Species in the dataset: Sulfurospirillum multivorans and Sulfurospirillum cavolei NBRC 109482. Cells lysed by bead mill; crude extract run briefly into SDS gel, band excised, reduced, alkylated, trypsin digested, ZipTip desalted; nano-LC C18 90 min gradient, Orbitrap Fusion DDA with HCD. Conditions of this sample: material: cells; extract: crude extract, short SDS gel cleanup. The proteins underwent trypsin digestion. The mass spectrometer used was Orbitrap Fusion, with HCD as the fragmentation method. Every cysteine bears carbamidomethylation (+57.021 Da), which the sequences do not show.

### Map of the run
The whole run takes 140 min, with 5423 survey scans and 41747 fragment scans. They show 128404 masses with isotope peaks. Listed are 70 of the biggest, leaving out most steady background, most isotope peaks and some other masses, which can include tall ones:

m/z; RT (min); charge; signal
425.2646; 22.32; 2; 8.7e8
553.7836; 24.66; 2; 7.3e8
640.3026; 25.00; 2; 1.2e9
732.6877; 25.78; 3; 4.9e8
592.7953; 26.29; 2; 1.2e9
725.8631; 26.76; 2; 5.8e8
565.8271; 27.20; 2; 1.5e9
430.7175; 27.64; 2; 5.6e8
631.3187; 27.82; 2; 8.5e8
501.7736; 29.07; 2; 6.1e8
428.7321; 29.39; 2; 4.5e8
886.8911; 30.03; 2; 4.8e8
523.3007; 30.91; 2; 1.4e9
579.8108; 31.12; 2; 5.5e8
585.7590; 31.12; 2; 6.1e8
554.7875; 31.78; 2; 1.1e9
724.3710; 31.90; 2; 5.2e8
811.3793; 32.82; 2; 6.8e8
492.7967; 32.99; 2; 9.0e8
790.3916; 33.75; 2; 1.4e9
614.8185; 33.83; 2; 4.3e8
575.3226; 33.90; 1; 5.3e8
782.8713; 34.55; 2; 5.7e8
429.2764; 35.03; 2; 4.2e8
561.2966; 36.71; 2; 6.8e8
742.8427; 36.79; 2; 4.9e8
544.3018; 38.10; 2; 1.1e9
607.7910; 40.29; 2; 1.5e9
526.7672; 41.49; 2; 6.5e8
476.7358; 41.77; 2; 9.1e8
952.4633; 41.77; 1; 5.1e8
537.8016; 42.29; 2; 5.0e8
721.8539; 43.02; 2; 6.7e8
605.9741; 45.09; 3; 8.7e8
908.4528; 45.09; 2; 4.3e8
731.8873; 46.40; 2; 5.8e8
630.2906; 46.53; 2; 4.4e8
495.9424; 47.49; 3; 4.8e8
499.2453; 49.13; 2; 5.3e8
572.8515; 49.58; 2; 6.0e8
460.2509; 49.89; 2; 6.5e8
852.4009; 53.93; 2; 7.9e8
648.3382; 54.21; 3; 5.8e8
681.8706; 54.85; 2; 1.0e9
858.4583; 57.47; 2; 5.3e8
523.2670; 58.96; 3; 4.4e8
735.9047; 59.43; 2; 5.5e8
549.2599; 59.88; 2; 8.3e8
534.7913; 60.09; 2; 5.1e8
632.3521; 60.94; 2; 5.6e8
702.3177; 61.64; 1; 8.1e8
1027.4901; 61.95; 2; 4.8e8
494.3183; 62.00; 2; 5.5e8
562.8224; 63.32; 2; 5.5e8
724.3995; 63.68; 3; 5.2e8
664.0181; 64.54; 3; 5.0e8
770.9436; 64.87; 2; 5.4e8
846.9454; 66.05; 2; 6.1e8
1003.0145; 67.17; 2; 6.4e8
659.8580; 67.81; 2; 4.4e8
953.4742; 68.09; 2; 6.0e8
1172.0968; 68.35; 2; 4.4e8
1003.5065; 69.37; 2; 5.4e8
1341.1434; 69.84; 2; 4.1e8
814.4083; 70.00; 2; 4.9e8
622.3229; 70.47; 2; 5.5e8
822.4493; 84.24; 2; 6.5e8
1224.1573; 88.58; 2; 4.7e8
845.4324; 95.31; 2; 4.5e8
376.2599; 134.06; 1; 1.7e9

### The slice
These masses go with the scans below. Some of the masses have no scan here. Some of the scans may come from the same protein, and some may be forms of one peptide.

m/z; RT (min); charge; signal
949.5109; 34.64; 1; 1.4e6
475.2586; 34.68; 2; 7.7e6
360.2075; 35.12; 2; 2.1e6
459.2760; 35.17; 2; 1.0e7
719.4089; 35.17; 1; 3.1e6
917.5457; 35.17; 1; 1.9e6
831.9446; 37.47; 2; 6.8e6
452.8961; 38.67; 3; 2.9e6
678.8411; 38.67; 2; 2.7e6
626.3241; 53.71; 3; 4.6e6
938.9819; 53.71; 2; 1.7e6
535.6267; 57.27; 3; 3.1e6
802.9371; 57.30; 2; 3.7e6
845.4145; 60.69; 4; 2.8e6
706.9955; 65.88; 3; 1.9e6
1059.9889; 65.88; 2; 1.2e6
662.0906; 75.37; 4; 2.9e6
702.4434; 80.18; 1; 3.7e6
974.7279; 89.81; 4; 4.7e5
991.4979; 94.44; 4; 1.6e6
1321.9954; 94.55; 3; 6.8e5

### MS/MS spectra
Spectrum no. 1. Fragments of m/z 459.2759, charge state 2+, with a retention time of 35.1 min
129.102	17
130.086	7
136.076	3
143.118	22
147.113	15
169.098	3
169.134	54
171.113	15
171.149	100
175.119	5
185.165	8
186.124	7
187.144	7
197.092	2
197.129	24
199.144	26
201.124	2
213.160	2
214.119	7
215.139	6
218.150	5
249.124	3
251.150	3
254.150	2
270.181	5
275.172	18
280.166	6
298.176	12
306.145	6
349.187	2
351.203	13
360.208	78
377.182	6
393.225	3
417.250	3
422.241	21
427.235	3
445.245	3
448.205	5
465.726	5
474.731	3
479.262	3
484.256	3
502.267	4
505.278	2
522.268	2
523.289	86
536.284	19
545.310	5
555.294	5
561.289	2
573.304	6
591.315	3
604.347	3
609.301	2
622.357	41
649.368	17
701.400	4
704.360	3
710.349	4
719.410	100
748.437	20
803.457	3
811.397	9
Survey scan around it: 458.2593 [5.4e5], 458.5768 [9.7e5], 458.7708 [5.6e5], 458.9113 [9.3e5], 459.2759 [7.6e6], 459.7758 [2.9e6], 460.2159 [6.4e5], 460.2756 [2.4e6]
Matches:
1. VVPVTFGAK (prob. 0.99)
Protein: Tryptophan synthase beta chain (trpB2, A0AA86APW8)
Marked peaks:
ion	m/z
y1+	147.11
y2+	218.15
y3+	275.17
y4+	422.24
y5+	523.29
y6+	622.36
y7+	719.41
y7++	360.21
b2+	199.14
y1-H2O+	129.10
y1-NH3+	130.09
y2-NH3+	201.12
y5-H2O+	505.28
y6-H2O+	604.35
y7-H2O+	701.40
y7-H2O++	351.20
a2+	171.15
VP-CO internal	169.13
VP internal	197.13
TF internal	249.12
PVT-H2O internal	280.17
PVT internal	298.18
TFG internal	306.15
TFGA internal	377.18
PVTF internal	445.25
PVTFG internal	502.27
PVTFGA internal	573.30

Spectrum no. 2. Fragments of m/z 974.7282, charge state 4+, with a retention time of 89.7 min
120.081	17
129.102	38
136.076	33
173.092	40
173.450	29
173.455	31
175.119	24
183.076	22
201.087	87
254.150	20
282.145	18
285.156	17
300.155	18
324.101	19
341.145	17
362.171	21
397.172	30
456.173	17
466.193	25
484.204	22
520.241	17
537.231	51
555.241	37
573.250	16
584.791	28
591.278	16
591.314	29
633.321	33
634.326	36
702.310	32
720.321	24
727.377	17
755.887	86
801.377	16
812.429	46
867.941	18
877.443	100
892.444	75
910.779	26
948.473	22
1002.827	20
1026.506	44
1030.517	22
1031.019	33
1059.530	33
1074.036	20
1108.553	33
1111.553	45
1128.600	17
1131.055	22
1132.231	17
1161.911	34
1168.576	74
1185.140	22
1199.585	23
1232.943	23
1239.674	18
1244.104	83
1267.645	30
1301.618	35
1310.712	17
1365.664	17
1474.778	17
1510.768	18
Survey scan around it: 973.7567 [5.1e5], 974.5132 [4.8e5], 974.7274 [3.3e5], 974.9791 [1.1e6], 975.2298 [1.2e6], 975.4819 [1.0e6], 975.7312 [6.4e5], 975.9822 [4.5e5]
Matches:
1. EAVDSAFVAYLKDPENSIYCIGSVVGPHPFPMMVR (prob. 0.99)
Protein: Tryptophan synthase beta chain (trpB2, A0AA86APW8)
Marked peaks:
ion	m/z
y1+	175.12
y5+	633.32
y7+	877.44
y9+	1111.55
y10+	1168.58
y10++	584.79
y11+	1267.65
y11++	634.33
y13++	727.38
y14+	1510.77
y14++	755.89
y15++	812.43
y16++	892.44
y18++	1030.52
y19++	1074.04
y20++	1131.06
y22++	1244.10
y23++	1301.62
y24++	1365.66
y24+++	910.78
y25+++	948.47
y26+++	1002.83
y27+++	1026.51
y28+++	1059.53
y29+++	1108.55
y30+++	1132.23
y32+++	1199.59
b2+	201.09
b3+	300.16
b6+	573.25
b7+	720.32
b2-H2O+	183.08
b3-H2O+	282.15
b4-H2O+	397.17
b5-H2O+	484.20
b6-H2O+	555.24
b7-H2O+	702.31
b8-H2O+	801.38
a2+	173.09
VGP internal	254.15
YC internal	324.10
PEN internal	341.15
DPEN internal	456.17
imm(F)	120.08
imm(Y)	136.08
y18++ iso1	1031.02

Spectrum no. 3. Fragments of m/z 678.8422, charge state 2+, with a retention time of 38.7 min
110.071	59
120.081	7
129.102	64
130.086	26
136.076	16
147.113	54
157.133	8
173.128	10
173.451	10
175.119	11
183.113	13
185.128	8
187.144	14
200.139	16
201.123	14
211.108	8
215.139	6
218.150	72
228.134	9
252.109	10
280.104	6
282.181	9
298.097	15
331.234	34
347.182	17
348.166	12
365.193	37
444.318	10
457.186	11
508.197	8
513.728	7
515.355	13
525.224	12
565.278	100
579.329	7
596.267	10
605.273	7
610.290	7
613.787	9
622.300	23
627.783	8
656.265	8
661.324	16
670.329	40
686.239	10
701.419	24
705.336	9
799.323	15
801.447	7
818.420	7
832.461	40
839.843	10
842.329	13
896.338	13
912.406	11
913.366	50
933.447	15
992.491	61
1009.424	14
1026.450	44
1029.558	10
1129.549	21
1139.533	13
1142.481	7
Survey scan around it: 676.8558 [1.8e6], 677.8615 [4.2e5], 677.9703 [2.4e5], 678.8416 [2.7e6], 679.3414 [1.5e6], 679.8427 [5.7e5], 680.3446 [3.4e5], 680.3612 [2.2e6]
Matches:
1. LNHCMGEALLAK (prob. 0.99)
Protein: Tryptophan synthase beta chain (trpB2, A0AA86APW8)
Marked peaks:
ion	m/z
y1+	147.11
y2+	218.15
y3+	331.23
y4+	444.32
y5+	515.36
y7+	701.42
y8+	832.46
y9+	992.49
y10+	1129.55
y10++	565.28
y11++	622.30
b2+	228.13
b3+	365.19
b4+	525.22
b5+	656.27
b7+	842.33
b8+	913.37
b8++	457.19
b9+	1026.45
b9++	513.73
b10+	1139.53
y1-H2O+	129.10
y1-NH3+	130.09
y2-NH3+	201.12
y11-NH3++	613.79
b2-NH3+	211.11
b3-H2O+	347.18
b3-NH3+	348.17
b4-NH3+	508.20
b8-NH3+	896.34
b9-NH3+	1009.42
a2+	200.14
precursor-NH3++	670.33
AL-CO internal	157.13
AL internal	185.13
NH internal	252.11
HC internal	298.10
imm(H)	110.07

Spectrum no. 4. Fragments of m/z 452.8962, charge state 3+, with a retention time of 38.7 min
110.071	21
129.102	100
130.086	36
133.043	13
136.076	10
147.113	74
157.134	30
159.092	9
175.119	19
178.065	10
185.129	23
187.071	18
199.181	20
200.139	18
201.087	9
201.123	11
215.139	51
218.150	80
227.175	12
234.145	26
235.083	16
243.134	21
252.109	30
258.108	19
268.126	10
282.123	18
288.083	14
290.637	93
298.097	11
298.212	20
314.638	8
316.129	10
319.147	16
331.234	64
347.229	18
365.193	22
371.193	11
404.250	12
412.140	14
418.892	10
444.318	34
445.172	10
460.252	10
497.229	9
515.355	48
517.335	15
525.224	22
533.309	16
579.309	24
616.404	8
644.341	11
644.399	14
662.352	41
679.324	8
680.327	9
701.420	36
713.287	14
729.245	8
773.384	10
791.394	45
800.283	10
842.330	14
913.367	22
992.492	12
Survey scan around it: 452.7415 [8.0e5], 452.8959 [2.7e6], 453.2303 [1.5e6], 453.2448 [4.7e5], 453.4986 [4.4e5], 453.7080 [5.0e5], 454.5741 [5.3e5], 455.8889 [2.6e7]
The same neutral mass as scan 3, in a different charge state and at about the same time. Recurring here: that scan's b8+, y1+, y2+, y3+, y4+, y5+, y7+ and y9+.
Matches:
1. LNHCMGEALLAK (prob. 0.99)
Protein: Tryptophan synthase beta chain (trpB2, A0AA86APW8)
Marked peaks:
ion	m/z
y1+	147.11
y2+	218.15
y3+	331.23
y4+	444.32
y5+	515.36
y6+	644.40
y7+	701.42
y9+	992.49
b3+	365.19
b4+	525.22
b6+	713.29
b7+	842.33
b8+	913.37
y1-H2O+	129.10
y1-NH3+	130.09
y2-NH3+	201.12
a2+	200.14
a4+	497.23
GEA internal	258.11
ALL internal	298.21
GEAL internal	371.19
NHC internal	412.14
imm(H)	110.07
imm(C(cam))	133.04

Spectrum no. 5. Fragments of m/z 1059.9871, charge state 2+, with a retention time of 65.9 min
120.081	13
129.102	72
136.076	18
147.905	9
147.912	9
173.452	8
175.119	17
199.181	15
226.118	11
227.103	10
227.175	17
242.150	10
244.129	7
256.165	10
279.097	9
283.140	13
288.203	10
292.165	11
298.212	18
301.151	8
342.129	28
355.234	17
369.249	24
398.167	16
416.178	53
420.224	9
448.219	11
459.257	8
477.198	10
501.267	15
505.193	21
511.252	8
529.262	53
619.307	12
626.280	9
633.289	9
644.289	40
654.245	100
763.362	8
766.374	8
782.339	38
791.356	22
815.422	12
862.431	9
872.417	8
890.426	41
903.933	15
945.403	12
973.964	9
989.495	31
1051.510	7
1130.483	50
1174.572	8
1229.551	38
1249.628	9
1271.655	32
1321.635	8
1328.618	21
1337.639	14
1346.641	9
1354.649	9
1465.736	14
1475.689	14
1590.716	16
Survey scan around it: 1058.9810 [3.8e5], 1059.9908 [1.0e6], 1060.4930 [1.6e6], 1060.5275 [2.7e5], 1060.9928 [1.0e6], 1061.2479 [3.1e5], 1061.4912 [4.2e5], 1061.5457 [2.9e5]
Matches:
1. GDKDIDFVVANYKPEDYM (prob. 0.99)
Protein: Tryptophan synthase beta chain (trpB2, A0AA86APW8)
Marked peaks:
ion	m/z
y5+	654.25
y6+	782.34
y7+	945.40
y9+	1130.48
y10+	1229.55
y11+	1328.62
y12+	1475.69
y13+	1590.72
y16++	973.96
b3+	301.15
b4+	416.18
b5+	529.26
b6+	644.29
b7+	791.36
b8+	890.43
b9+	989.50
b11+	1174.57
b12+	1337.64
b13+	1465.74
b16++	903.93
b3-H2O+	283.14
b4-H2O+	398.17
b5-H2O+	511.25
b6-H2O+	626.28
b8-H2O+	872.42
a5+	501.27
a7+	763.36
a8+	862.43
PE internal	227.10
DK internal	244.13
DY internal	279.10
YK internal	292.17
PED internal	342.13
VANY internal	448.22
PEDY internal	505.19
imm(F)	120.08
imm(Y)	136.08

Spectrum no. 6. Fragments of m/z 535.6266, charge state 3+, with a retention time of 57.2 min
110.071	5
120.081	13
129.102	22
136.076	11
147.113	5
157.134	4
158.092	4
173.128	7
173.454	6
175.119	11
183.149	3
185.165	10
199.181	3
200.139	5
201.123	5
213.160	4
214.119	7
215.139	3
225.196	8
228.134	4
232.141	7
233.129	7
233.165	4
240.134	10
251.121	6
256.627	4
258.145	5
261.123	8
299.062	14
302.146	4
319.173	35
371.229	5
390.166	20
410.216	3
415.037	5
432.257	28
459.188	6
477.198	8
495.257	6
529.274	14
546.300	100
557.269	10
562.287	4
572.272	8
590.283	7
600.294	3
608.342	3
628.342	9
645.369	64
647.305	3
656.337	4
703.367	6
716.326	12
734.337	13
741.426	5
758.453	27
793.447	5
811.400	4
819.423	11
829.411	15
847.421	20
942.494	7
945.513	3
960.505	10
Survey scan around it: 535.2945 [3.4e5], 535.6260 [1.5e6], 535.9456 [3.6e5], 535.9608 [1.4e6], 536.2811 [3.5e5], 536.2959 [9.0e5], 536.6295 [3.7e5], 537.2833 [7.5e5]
Matches:
1. EKPYESILVNLSGR (prob. 0.99)
Protein: Tryptophan synthase beta chain (trpB2, A0AA86APW8)
Marked peaks:
ion	m/z
y1+	175.12
y2+	232.14
y3+	319.17
y4+	432.26
y5+	546.30
y6+	645.37
y7+	758.45
b2+	258.15
b5+	647.31
b6+	734.34
b7+	847.42
b8+	960.51
y1-NH3+	158.09
y3-NH3+	302.15
y5-NH3+	529.27
y6-NH3+	628.34
y7-NH3+	741.43
b2-H2O+	240.13
b4-NH3++	251.12
b6-H2O+	716.33
b7-H2O+	829.41
b8-H2O+	942.49
a7+	819.42
SI-CO internal	173.13
LV-CO internal	185.17
NL-CO internal	200.14
SI internal	201.12
LV internal	213.16
VN internal	214.12
NL internal	228.13
PY-CO internal	233.13
PY internal	261.12
PYE internal	390.17
PYES internal	477.20
PYESI internal	590.28
PYESIL internal	703.37
imm(Y)	136.08

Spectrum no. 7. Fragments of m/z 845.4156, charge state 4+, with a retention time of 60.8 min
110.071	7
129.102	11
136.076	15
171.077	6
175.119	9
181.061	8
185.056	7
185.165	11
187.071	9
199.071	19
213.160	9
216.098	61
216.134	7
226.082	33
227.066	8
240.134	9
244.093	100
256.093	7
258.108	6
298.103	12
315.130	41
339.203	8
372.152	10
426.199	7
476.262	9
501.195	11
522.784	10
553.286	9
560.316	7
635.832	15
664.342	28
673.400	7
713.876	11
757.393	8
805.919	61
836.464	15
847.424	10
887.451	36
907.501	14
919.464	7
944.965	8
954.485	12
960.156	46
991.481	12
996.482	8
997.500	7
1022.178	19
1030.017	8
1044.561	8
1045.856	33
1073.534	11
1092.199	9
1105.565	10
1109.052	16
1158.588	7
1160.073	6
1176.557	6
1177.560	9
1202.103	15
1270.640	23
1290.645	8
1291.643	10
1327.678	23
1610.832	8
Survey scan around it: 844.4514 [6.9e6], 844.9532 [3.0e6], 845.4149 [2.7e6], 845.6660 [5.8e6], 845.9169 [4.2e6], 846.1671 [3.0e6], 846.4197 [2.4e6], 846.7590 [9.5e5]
Matches:
1. NEAGEPAAVHSVASGLDYPSVGPEHAYLNSIAR (prob. 0.99)
Protein: Tryptophan synthase beta chain (trpB2, A0AA86APW8)
Marked peaks:
ion	m/z
y1+	175.12
y5+	560.32
y6+	673.40
y7+	836.46
y8+	907.50
y9+	1044.56
y9++	522.78
y11++	635.83
y12+	1327.68
y12++	664.34
y13++	713.88
y14++	757.39
y15+	1610.83
y15++	805.92
y16++	887.45
y17++	944.97
y19++	1030.02
y20++	1073.53
y21++	1109.05
y22++	1158.59
y23++	1202.10
y24+++	847.42
y28+++	960.16
y30+++	1022.18
y31+++	1045.86
b2+	244.09
b3+	315.13
b4+	372.15
b5+	501.20
b2-H2O+	226.08
b2-NH3+	227.07
b3-NH3+	298.10
a2+	216.10
GE internal	187.07
PAA internal	240.13
EAG internal	258.11
PAAV internal	339.20
PAAVH internal	476.26
imm(H)	110.07
imm(Y)	136.08

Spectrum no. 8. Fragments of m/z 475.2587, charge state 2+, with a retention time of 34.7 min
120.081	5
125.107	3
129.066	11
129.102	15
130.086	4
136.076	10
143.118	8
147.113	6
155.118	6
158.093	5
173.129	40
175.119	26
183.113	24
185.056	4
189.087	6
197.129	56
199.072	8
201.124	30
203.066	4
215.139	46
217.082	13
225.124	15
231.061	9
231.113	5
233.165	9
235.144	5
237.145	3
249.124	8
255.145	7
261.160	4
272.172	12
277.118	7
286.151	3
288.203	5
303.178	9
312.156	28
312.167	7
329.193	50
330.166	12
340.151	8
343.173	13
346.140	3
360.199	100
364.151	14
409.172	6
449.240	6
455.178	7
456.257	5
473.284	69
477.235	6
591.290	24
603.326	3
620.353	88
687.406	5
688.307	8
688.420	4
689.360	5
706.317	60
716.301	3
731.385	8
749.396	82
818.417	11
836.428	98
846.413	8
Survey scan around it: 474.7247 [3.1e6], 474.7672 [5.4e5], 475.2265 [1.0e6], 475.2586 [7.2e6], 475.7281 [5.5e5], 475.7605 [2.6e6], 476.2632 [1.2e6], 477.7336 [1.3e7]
Matches:
1. LSEFIGGAR (prob. 0.99)
Protein: Tryptophan synthase beta chain (trpB2, A0AA86APW8)
Marked peaks:
ion	m/z
y1+	175.12
y3+	303.18
y4+	360.20
y5+	473.28
y5++	237.15
y6+	620.35
y7+	749.40
y8+	836.43
b2+	201.12
b3+	330.17
b4+	477.24
y1-NH3+	158.09
y3-NH3+	286.15
y4-NH3+	343.17
y5-NH3+	456.26
y6-NH3+	603.33
y7-H2O+	731.39
y8-H2O+	818.42
b2-H2O+	183.11
b3-H2O+	312.16
a2+	173.13
a4+	449.24
GA internal	129.07
SE-CO internal	189.09
SE-H2O internal	199.07
SE internal	217.08
FI-CO internal	233.17
EF-CO internal	249.12
FI internal	261.16
EF internal	277.12
SEF-H2O internal	346.14
SEF internal	364.15
imm(F)	120.08

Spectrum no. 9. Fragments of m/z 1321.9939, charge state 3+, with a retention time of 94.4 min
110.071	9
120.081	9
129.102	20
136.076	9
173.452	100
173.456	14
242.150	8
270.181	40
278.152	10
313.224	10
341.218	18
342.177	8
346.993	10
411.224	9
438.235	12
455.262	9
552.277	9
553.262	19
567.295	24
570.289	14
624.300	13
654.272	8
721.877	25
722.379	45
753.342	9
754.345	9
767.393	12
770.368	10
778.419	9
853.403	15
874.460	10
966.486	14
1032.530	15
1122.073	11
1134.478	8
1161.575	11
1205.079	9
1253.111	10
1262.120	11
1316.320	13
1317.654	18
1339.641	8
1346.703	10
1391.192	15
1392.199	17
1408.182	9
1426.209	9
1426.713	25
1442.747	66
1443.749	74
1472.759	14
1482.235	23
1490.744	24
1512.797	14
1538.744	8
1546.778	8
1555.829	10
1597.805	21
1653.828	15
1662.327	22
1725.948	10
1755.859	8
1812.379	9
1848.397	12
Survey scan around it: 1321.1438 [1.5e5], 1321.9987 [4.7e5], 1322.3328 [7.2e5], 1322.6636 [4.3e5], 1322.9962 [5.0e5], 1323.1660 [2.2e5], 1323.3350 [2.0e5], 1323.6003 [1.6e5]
Matches: no peptide assigned

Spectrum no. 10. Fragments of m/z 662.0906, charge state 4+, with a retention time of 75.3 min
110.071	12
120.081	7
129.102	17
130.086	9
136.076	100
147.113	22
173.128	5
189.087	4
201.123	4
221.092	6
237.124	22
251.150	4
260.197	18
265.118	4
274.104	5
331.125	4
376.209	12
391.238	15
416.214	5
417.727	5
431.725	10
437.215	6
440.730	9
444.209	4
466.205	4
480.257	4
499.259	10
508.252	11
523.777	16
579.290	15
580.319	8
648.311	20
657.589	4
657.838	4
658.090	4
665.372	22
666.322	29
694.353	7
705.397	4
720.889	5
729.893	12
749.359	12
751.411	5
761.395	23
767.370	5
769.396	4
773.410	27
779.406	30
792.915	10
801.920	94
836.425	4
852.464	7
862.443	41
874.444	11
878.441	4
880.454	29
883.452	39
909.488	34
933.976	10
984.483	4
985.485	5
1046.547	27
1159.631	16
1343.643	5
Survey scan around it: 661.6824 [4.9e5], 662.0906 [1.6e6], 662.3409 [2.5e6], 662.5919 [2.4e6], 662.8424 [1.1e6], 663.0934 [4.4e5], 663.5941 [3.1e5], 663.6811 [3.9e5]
Matches:
1. LGEHAASLTYGSEGILHGFNSIMLK (prob. 0.99)
Protein: Tryptophan synthase beta chain (trpB2, A0AA86APW8)
Marked peaks:
ion	m/z
y1+	147.11
y2+	260.20
y3+	391.24
y6+	705.40
y7+	852.46
y8+	909.49
y9+	1046.55
y9++	523.78
y10+	1159.63
y10++	580.32
y12++	665.37
y13++	729.89
y14++	773.41
y15++	801.92
y16++	883.45
y17++	933.98
b4+	437.22
b5+	508.25
b6+	579.29
b7+	666.32
b8+	779.41
b9+	880.45
b9++	440.73
y1-H2O+	129.10
y1-NH3+	130.09
y7-H2O++	417.73
y13-H2O++	720.89
y15-H2O++	792.92
y16-H2O++	874.44
b7-H2O+	648.31
b8-H2O+	761.40
b9-H2O+	862.44
b9-H2O++	431.73
a5+	480.26
a8+	751.41
precursor-H2O++++	657.59
precursor-NH3++++	657.84
SL-CO internal	173.13
SL internal	201.12
YG internal	221.09
TY-CO internal	237.12
LH internal	251.15
TY internal	265.12
GSE internal	274.10
GSEG internal	331.13
imm(H)	110.07
imm(F)	120.08
imm(Y)	136.08
precursor-NH3++++ iso1	658.09

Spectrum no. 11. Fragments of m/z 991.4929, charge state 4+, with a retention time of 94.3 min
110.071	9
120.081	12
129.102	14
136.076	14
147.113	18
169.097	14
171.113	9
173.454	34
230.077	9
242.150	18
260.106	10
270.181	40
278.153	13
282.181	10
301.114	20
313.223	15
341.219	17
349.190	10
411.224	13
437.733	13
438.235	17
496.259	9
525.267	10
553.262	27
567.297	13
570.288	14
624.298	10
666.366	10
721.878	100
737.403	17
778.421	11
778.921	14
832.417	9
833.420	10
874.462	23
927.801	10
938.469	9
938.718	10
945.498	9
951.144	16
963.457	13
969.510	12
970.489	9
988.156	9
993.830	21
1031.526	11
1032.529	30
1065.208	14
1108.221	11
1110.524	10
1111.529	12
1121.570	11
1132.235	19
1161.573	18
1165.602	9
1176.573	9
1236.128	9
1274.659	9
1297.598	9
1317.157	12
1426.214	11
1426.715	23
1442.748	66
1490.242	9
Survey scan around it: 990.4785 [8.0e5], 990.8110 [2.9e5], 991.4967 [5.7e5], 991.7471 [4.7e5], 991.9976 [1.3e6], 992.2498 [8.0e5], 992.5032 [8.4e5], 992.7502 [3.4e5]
Matches:
1. VGIANDAETIQAFYDLSHYEGIIPALESAHAVAFAMK (prob. 0.99)
Protein: Tryptophan synthase beta chain (trpB2, A0AA86APW8)
Marked peaks:
ion	m/z
y1+	147.11
y2+	278.15
y3+	349.19
y4+	496.26
y5+	567.30
y6+	666.37
y7+	737.40
y8+	874.46
y8++	437.73
y9+	945.50
y10+	1032.53
y11+	1161.57
y12+	1274.66
y14+	1442.75
y14++	721.88
y15++	778.42
y21++	1121.57
y24++	1317.16
y26++	1426.21
y26+++	951.14
y27++	1490.24
y27+++	993.83
y28+++	1031.53
y29+++	1065.21
y30+++	1108.22
b3+	270.18
b4+	341.22
b6+	570.29
b5-NH3+	438.24
b6-NH3+	553.26
b7-NH3+	624.30
b20-H2O++	1110.52
a2+	129.10
a4+	313.22
PA internal	169.10
GI internal	171.11
ND internal	230.08
IQ internal	242.15
IPA internal	282.18
AND internal	301.11
PALE internal	411.22
imm(H)	110.07
imm(F)	120.08
imm(Y)	136.08
y15++ iso1	778.92
y26++ iso1	1426.72

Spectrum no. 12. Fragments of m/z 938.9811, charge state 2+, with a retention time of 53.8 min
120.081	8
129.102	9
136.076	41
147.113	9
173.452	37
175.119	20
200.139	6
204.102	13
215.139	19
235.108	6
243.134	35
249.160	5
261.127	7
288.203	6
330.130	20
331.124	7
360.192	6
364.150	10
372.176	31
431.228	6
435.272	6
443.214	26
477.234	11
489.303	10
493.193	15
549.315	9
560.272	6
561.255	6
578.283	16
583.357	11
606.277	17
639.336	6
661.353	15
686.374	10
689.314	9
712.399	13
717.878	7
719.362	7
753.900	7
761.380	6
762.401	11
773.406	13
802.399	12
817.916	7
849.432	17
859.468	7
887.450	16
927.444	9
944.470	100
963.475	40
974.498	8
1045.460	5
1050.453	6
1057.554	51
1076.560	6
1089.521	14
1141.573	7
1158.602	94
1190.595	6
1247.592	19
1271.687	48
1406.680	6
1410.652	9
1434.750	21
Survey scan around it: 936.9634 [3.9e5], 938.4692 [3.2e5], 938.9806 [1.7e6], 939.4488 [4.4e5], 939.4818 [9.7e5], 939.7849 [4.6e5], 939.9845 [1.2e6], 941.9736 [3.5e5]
Matches:
1. IEEAYLTIGNSHNFIR (prob. 0.99)
Protein: Tryptophan synthase beta chain (trpB2, A0AA86APW8)
Marked peaks:
ion	m/z
y1+	175.12
y2+	288.20
y3+	435.27
y4+	549.32
y5+	686.37
y6+	773.41
y7+	887.45
y8+	944.47
y9+	1057.55
y10+	1158.60
y11+	1271.69
y12+	1434.75
y12++	717.88
y14++	817.92
b2+	243.13
b3+	372.18
b4+	443.21
b5+	606.28
b6+	719.36
y8-NH3+	927.44
y10-NH3+	1141.57
b7-H2O+	802.40
a2+	215.14
a5+	578.28
AY internal	235.11
EEA internal	330.13
EAY internal	364.15
EAYL internal	477.23
EEAY internal	493.19
imm(F)	120.08
imm(Y)	136.08
Probable co-eluting peptide: IREAIEFDDTGYSENINSTGDTQLK (3+, m/z 939.45): y1+ 147.11, y4+ 489.30, b5+ 583.36, y6+ 661.35, b6+ 712.40, y7+ 762.40, y8+ 849.43, b7+ 859.47, y9+ 963.48, b8+ 974.50, y10+ 1076.56, b9+ 1089.52, y11+ 1190.60, b11+ 1247.59, y13+ 1406.68, b12+ 1410.65

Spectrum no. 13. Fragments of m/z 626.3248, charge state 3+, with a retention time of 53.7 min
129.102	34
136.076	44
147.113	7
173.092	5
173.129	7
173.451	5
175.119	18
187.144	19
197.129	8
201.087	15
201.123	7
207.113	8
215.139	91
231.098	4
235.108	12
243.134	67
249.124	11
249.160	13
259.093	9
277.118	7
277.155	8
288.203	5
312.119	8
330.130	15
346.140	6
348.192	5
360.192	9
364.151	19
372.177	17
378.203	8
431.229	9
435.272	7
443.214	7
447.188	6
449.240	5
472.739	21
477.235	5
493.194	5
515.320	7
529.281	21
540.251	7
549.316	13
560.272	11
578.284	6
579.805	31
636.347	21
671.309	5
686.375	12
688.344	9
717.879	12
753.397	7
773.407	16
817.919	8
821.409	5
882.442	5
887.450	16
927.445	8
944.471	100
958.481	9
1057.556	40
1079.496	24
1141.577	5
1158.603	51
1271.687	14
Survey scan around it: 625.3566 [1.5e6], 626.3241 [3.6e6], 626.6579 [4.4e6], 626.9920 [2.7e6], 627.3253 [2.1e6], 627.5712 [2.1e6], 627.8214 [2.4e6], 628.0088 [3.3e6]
Same neutral mass as scan 12, at another charge and at about the same time. The peaks in common include that scan's y6+, y7+, y8+, y9+, y10+, y11+, y12++ and y14++.
Matches:
1. IEEAYLTIGNSHNFIR (prob. 0.99)
Protein: Tryptophan synthase beta chain (trpB2, A0AA86APW8)
Marked peaks:
ion	m/z
y1+	175.12
y2+	288.20
y3+	435.27
y4+	549.32
y5+	686.38
y6+	773.41
y7+	887.45
y8+	944.47
y8++	472.74
y9+	1057.56
y9++	529.28
y10+	1158.60
y10++	579.81
y11+	1271.69
y11++	636.35
y12++	717.88
y13++	753.40
y14++	817.92
y15++	882.44
b2+	243.13
b3+	372.18
b4+	443.21
y6-H2O++	378.20
y8-NH3+	927.45
y10-NH3+	1141.58
a2+	215.14
EA-CO internal	173.09
EA internal	201.09
AY-CO internal	207.11
EE-CO internal	231.10
AY internal	235.11
YL-CO internal	249.16
EE internal	259.09
YL internal	277.16
EEA-H2O internal	312.12
EEA internal	330.13
EAY-H2O internal	346.14
AYL internal	348.19
EAY internal	364.15
AYLT internal	449.24
EAYL internal	477.24
EEAY internal	493.19
imm(Y)	136.08

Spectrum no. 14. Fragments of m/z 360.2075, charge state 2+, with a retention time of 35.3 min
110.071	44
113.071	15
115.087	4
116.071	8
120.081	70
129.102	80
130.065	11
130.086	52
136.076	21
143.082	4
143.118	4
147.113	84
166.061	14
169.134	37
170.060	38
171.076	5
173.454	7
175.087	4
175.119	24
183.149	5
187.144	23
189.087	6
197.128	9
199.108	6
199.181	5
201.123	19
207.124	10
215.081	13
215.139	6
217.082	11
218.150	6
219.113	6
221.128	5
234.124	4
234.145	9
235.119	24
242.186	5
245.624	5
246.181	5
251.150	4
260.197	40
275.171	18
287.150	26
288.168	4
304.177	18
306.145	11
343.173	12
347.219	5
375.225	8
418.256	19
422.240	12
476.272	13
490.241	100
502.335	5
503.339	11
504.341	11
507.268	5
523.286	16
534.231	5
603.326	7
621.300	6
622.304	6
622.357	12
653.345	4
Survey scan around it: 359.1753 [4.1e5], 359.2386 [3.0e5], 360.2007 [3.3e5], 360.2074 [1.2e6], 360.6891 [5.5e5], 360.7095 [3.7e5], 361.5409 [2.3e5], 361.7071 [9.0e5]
Relative to scan 1, this peptide measures about 198.14 Da lighter. Shared peaks include that scan's y1+, y2+, y3+, y4+, y5+ and y6+.
Matches:
1. PVTFGAK (prob. 0.99)
Protein: Tryptophan synthase beta chain (trpB2, A0AA86APW8)
Marked peaks:
ion	m/z
y1+	147.11
y2+	218.15
y3+	275.17
y4+	422.24
y5+	523.29
y6+	622.36
b2+	197.13
y1-H2O+	129.10
y1-NH3+	130.09
y2-NH3+	201.12
a2+	169.13
TFG internal	306.15
imm(F)	120.08

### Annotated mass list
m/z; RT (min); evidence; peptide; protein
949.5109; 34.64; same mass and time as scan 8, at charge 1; LSEFIGGAR; trpB2
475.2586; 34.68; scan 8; LSEFIGGAR; trpB2
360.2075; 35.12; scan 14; PVTFGAK; trpB2
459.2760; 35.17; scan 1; VVPVTFGAK; trpB2
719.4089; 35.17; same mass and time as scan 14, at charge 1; PVTFGAK; trpB2
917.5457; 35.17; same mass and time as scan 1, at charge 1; VVPVTFGAK; trpB2
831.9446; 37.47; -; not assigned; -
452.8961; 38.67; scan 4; LNHCMGEALLAK; trpB2
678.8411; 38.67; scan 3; LNHCMGEALLAK; trpB2
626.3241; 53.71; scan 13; IEEAYLTIGNSHNFIR; trpB2
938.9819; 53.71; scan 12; IEEAYLTIGNSHNFIR; trpB2
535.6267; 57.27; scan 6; EKPYESILVNLSGR; trpB2
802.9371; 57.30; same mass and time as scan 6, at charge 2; EKPYESILVNLSGR; trpB2
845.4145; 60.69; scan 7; NEAGEPAAVHSVASGLDYPSVGPEHAYLNSIAR; trpB2
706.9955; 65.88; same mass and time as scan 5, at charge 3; GDKDIDFVVANYKPEDYM; trpB2
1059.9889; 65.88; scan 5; GDKDIDFVVANYKPEDYM; trpB2
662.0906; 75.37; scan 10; LGEHAASLTYGSEGILHGFNSIMLK; trpB2
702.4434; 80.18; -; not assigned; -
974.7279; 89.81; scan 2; EAVDSAFVAYLKDPENSIYCIGSVVGPHPFPMMVR; trpB2
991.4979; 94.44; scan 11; VGIANDAETIQAFYDLSHYEGIIPALESAHAVAFAMK; trpB2
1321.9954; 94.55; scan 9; not assigned; -

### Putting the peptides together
- Scans 1, 2, 3, 4, 5, 6, 7, 8, 10, 11, 12, 13 and 14: 11 peptides of Tryptophan synthase beta chain (trpB2, A0AA86APW8). These scans cover residues 36-51, 73-81, 97-108, 165-173, 177-211, 272-329, 332-368 and 372-403 of its 403 residues.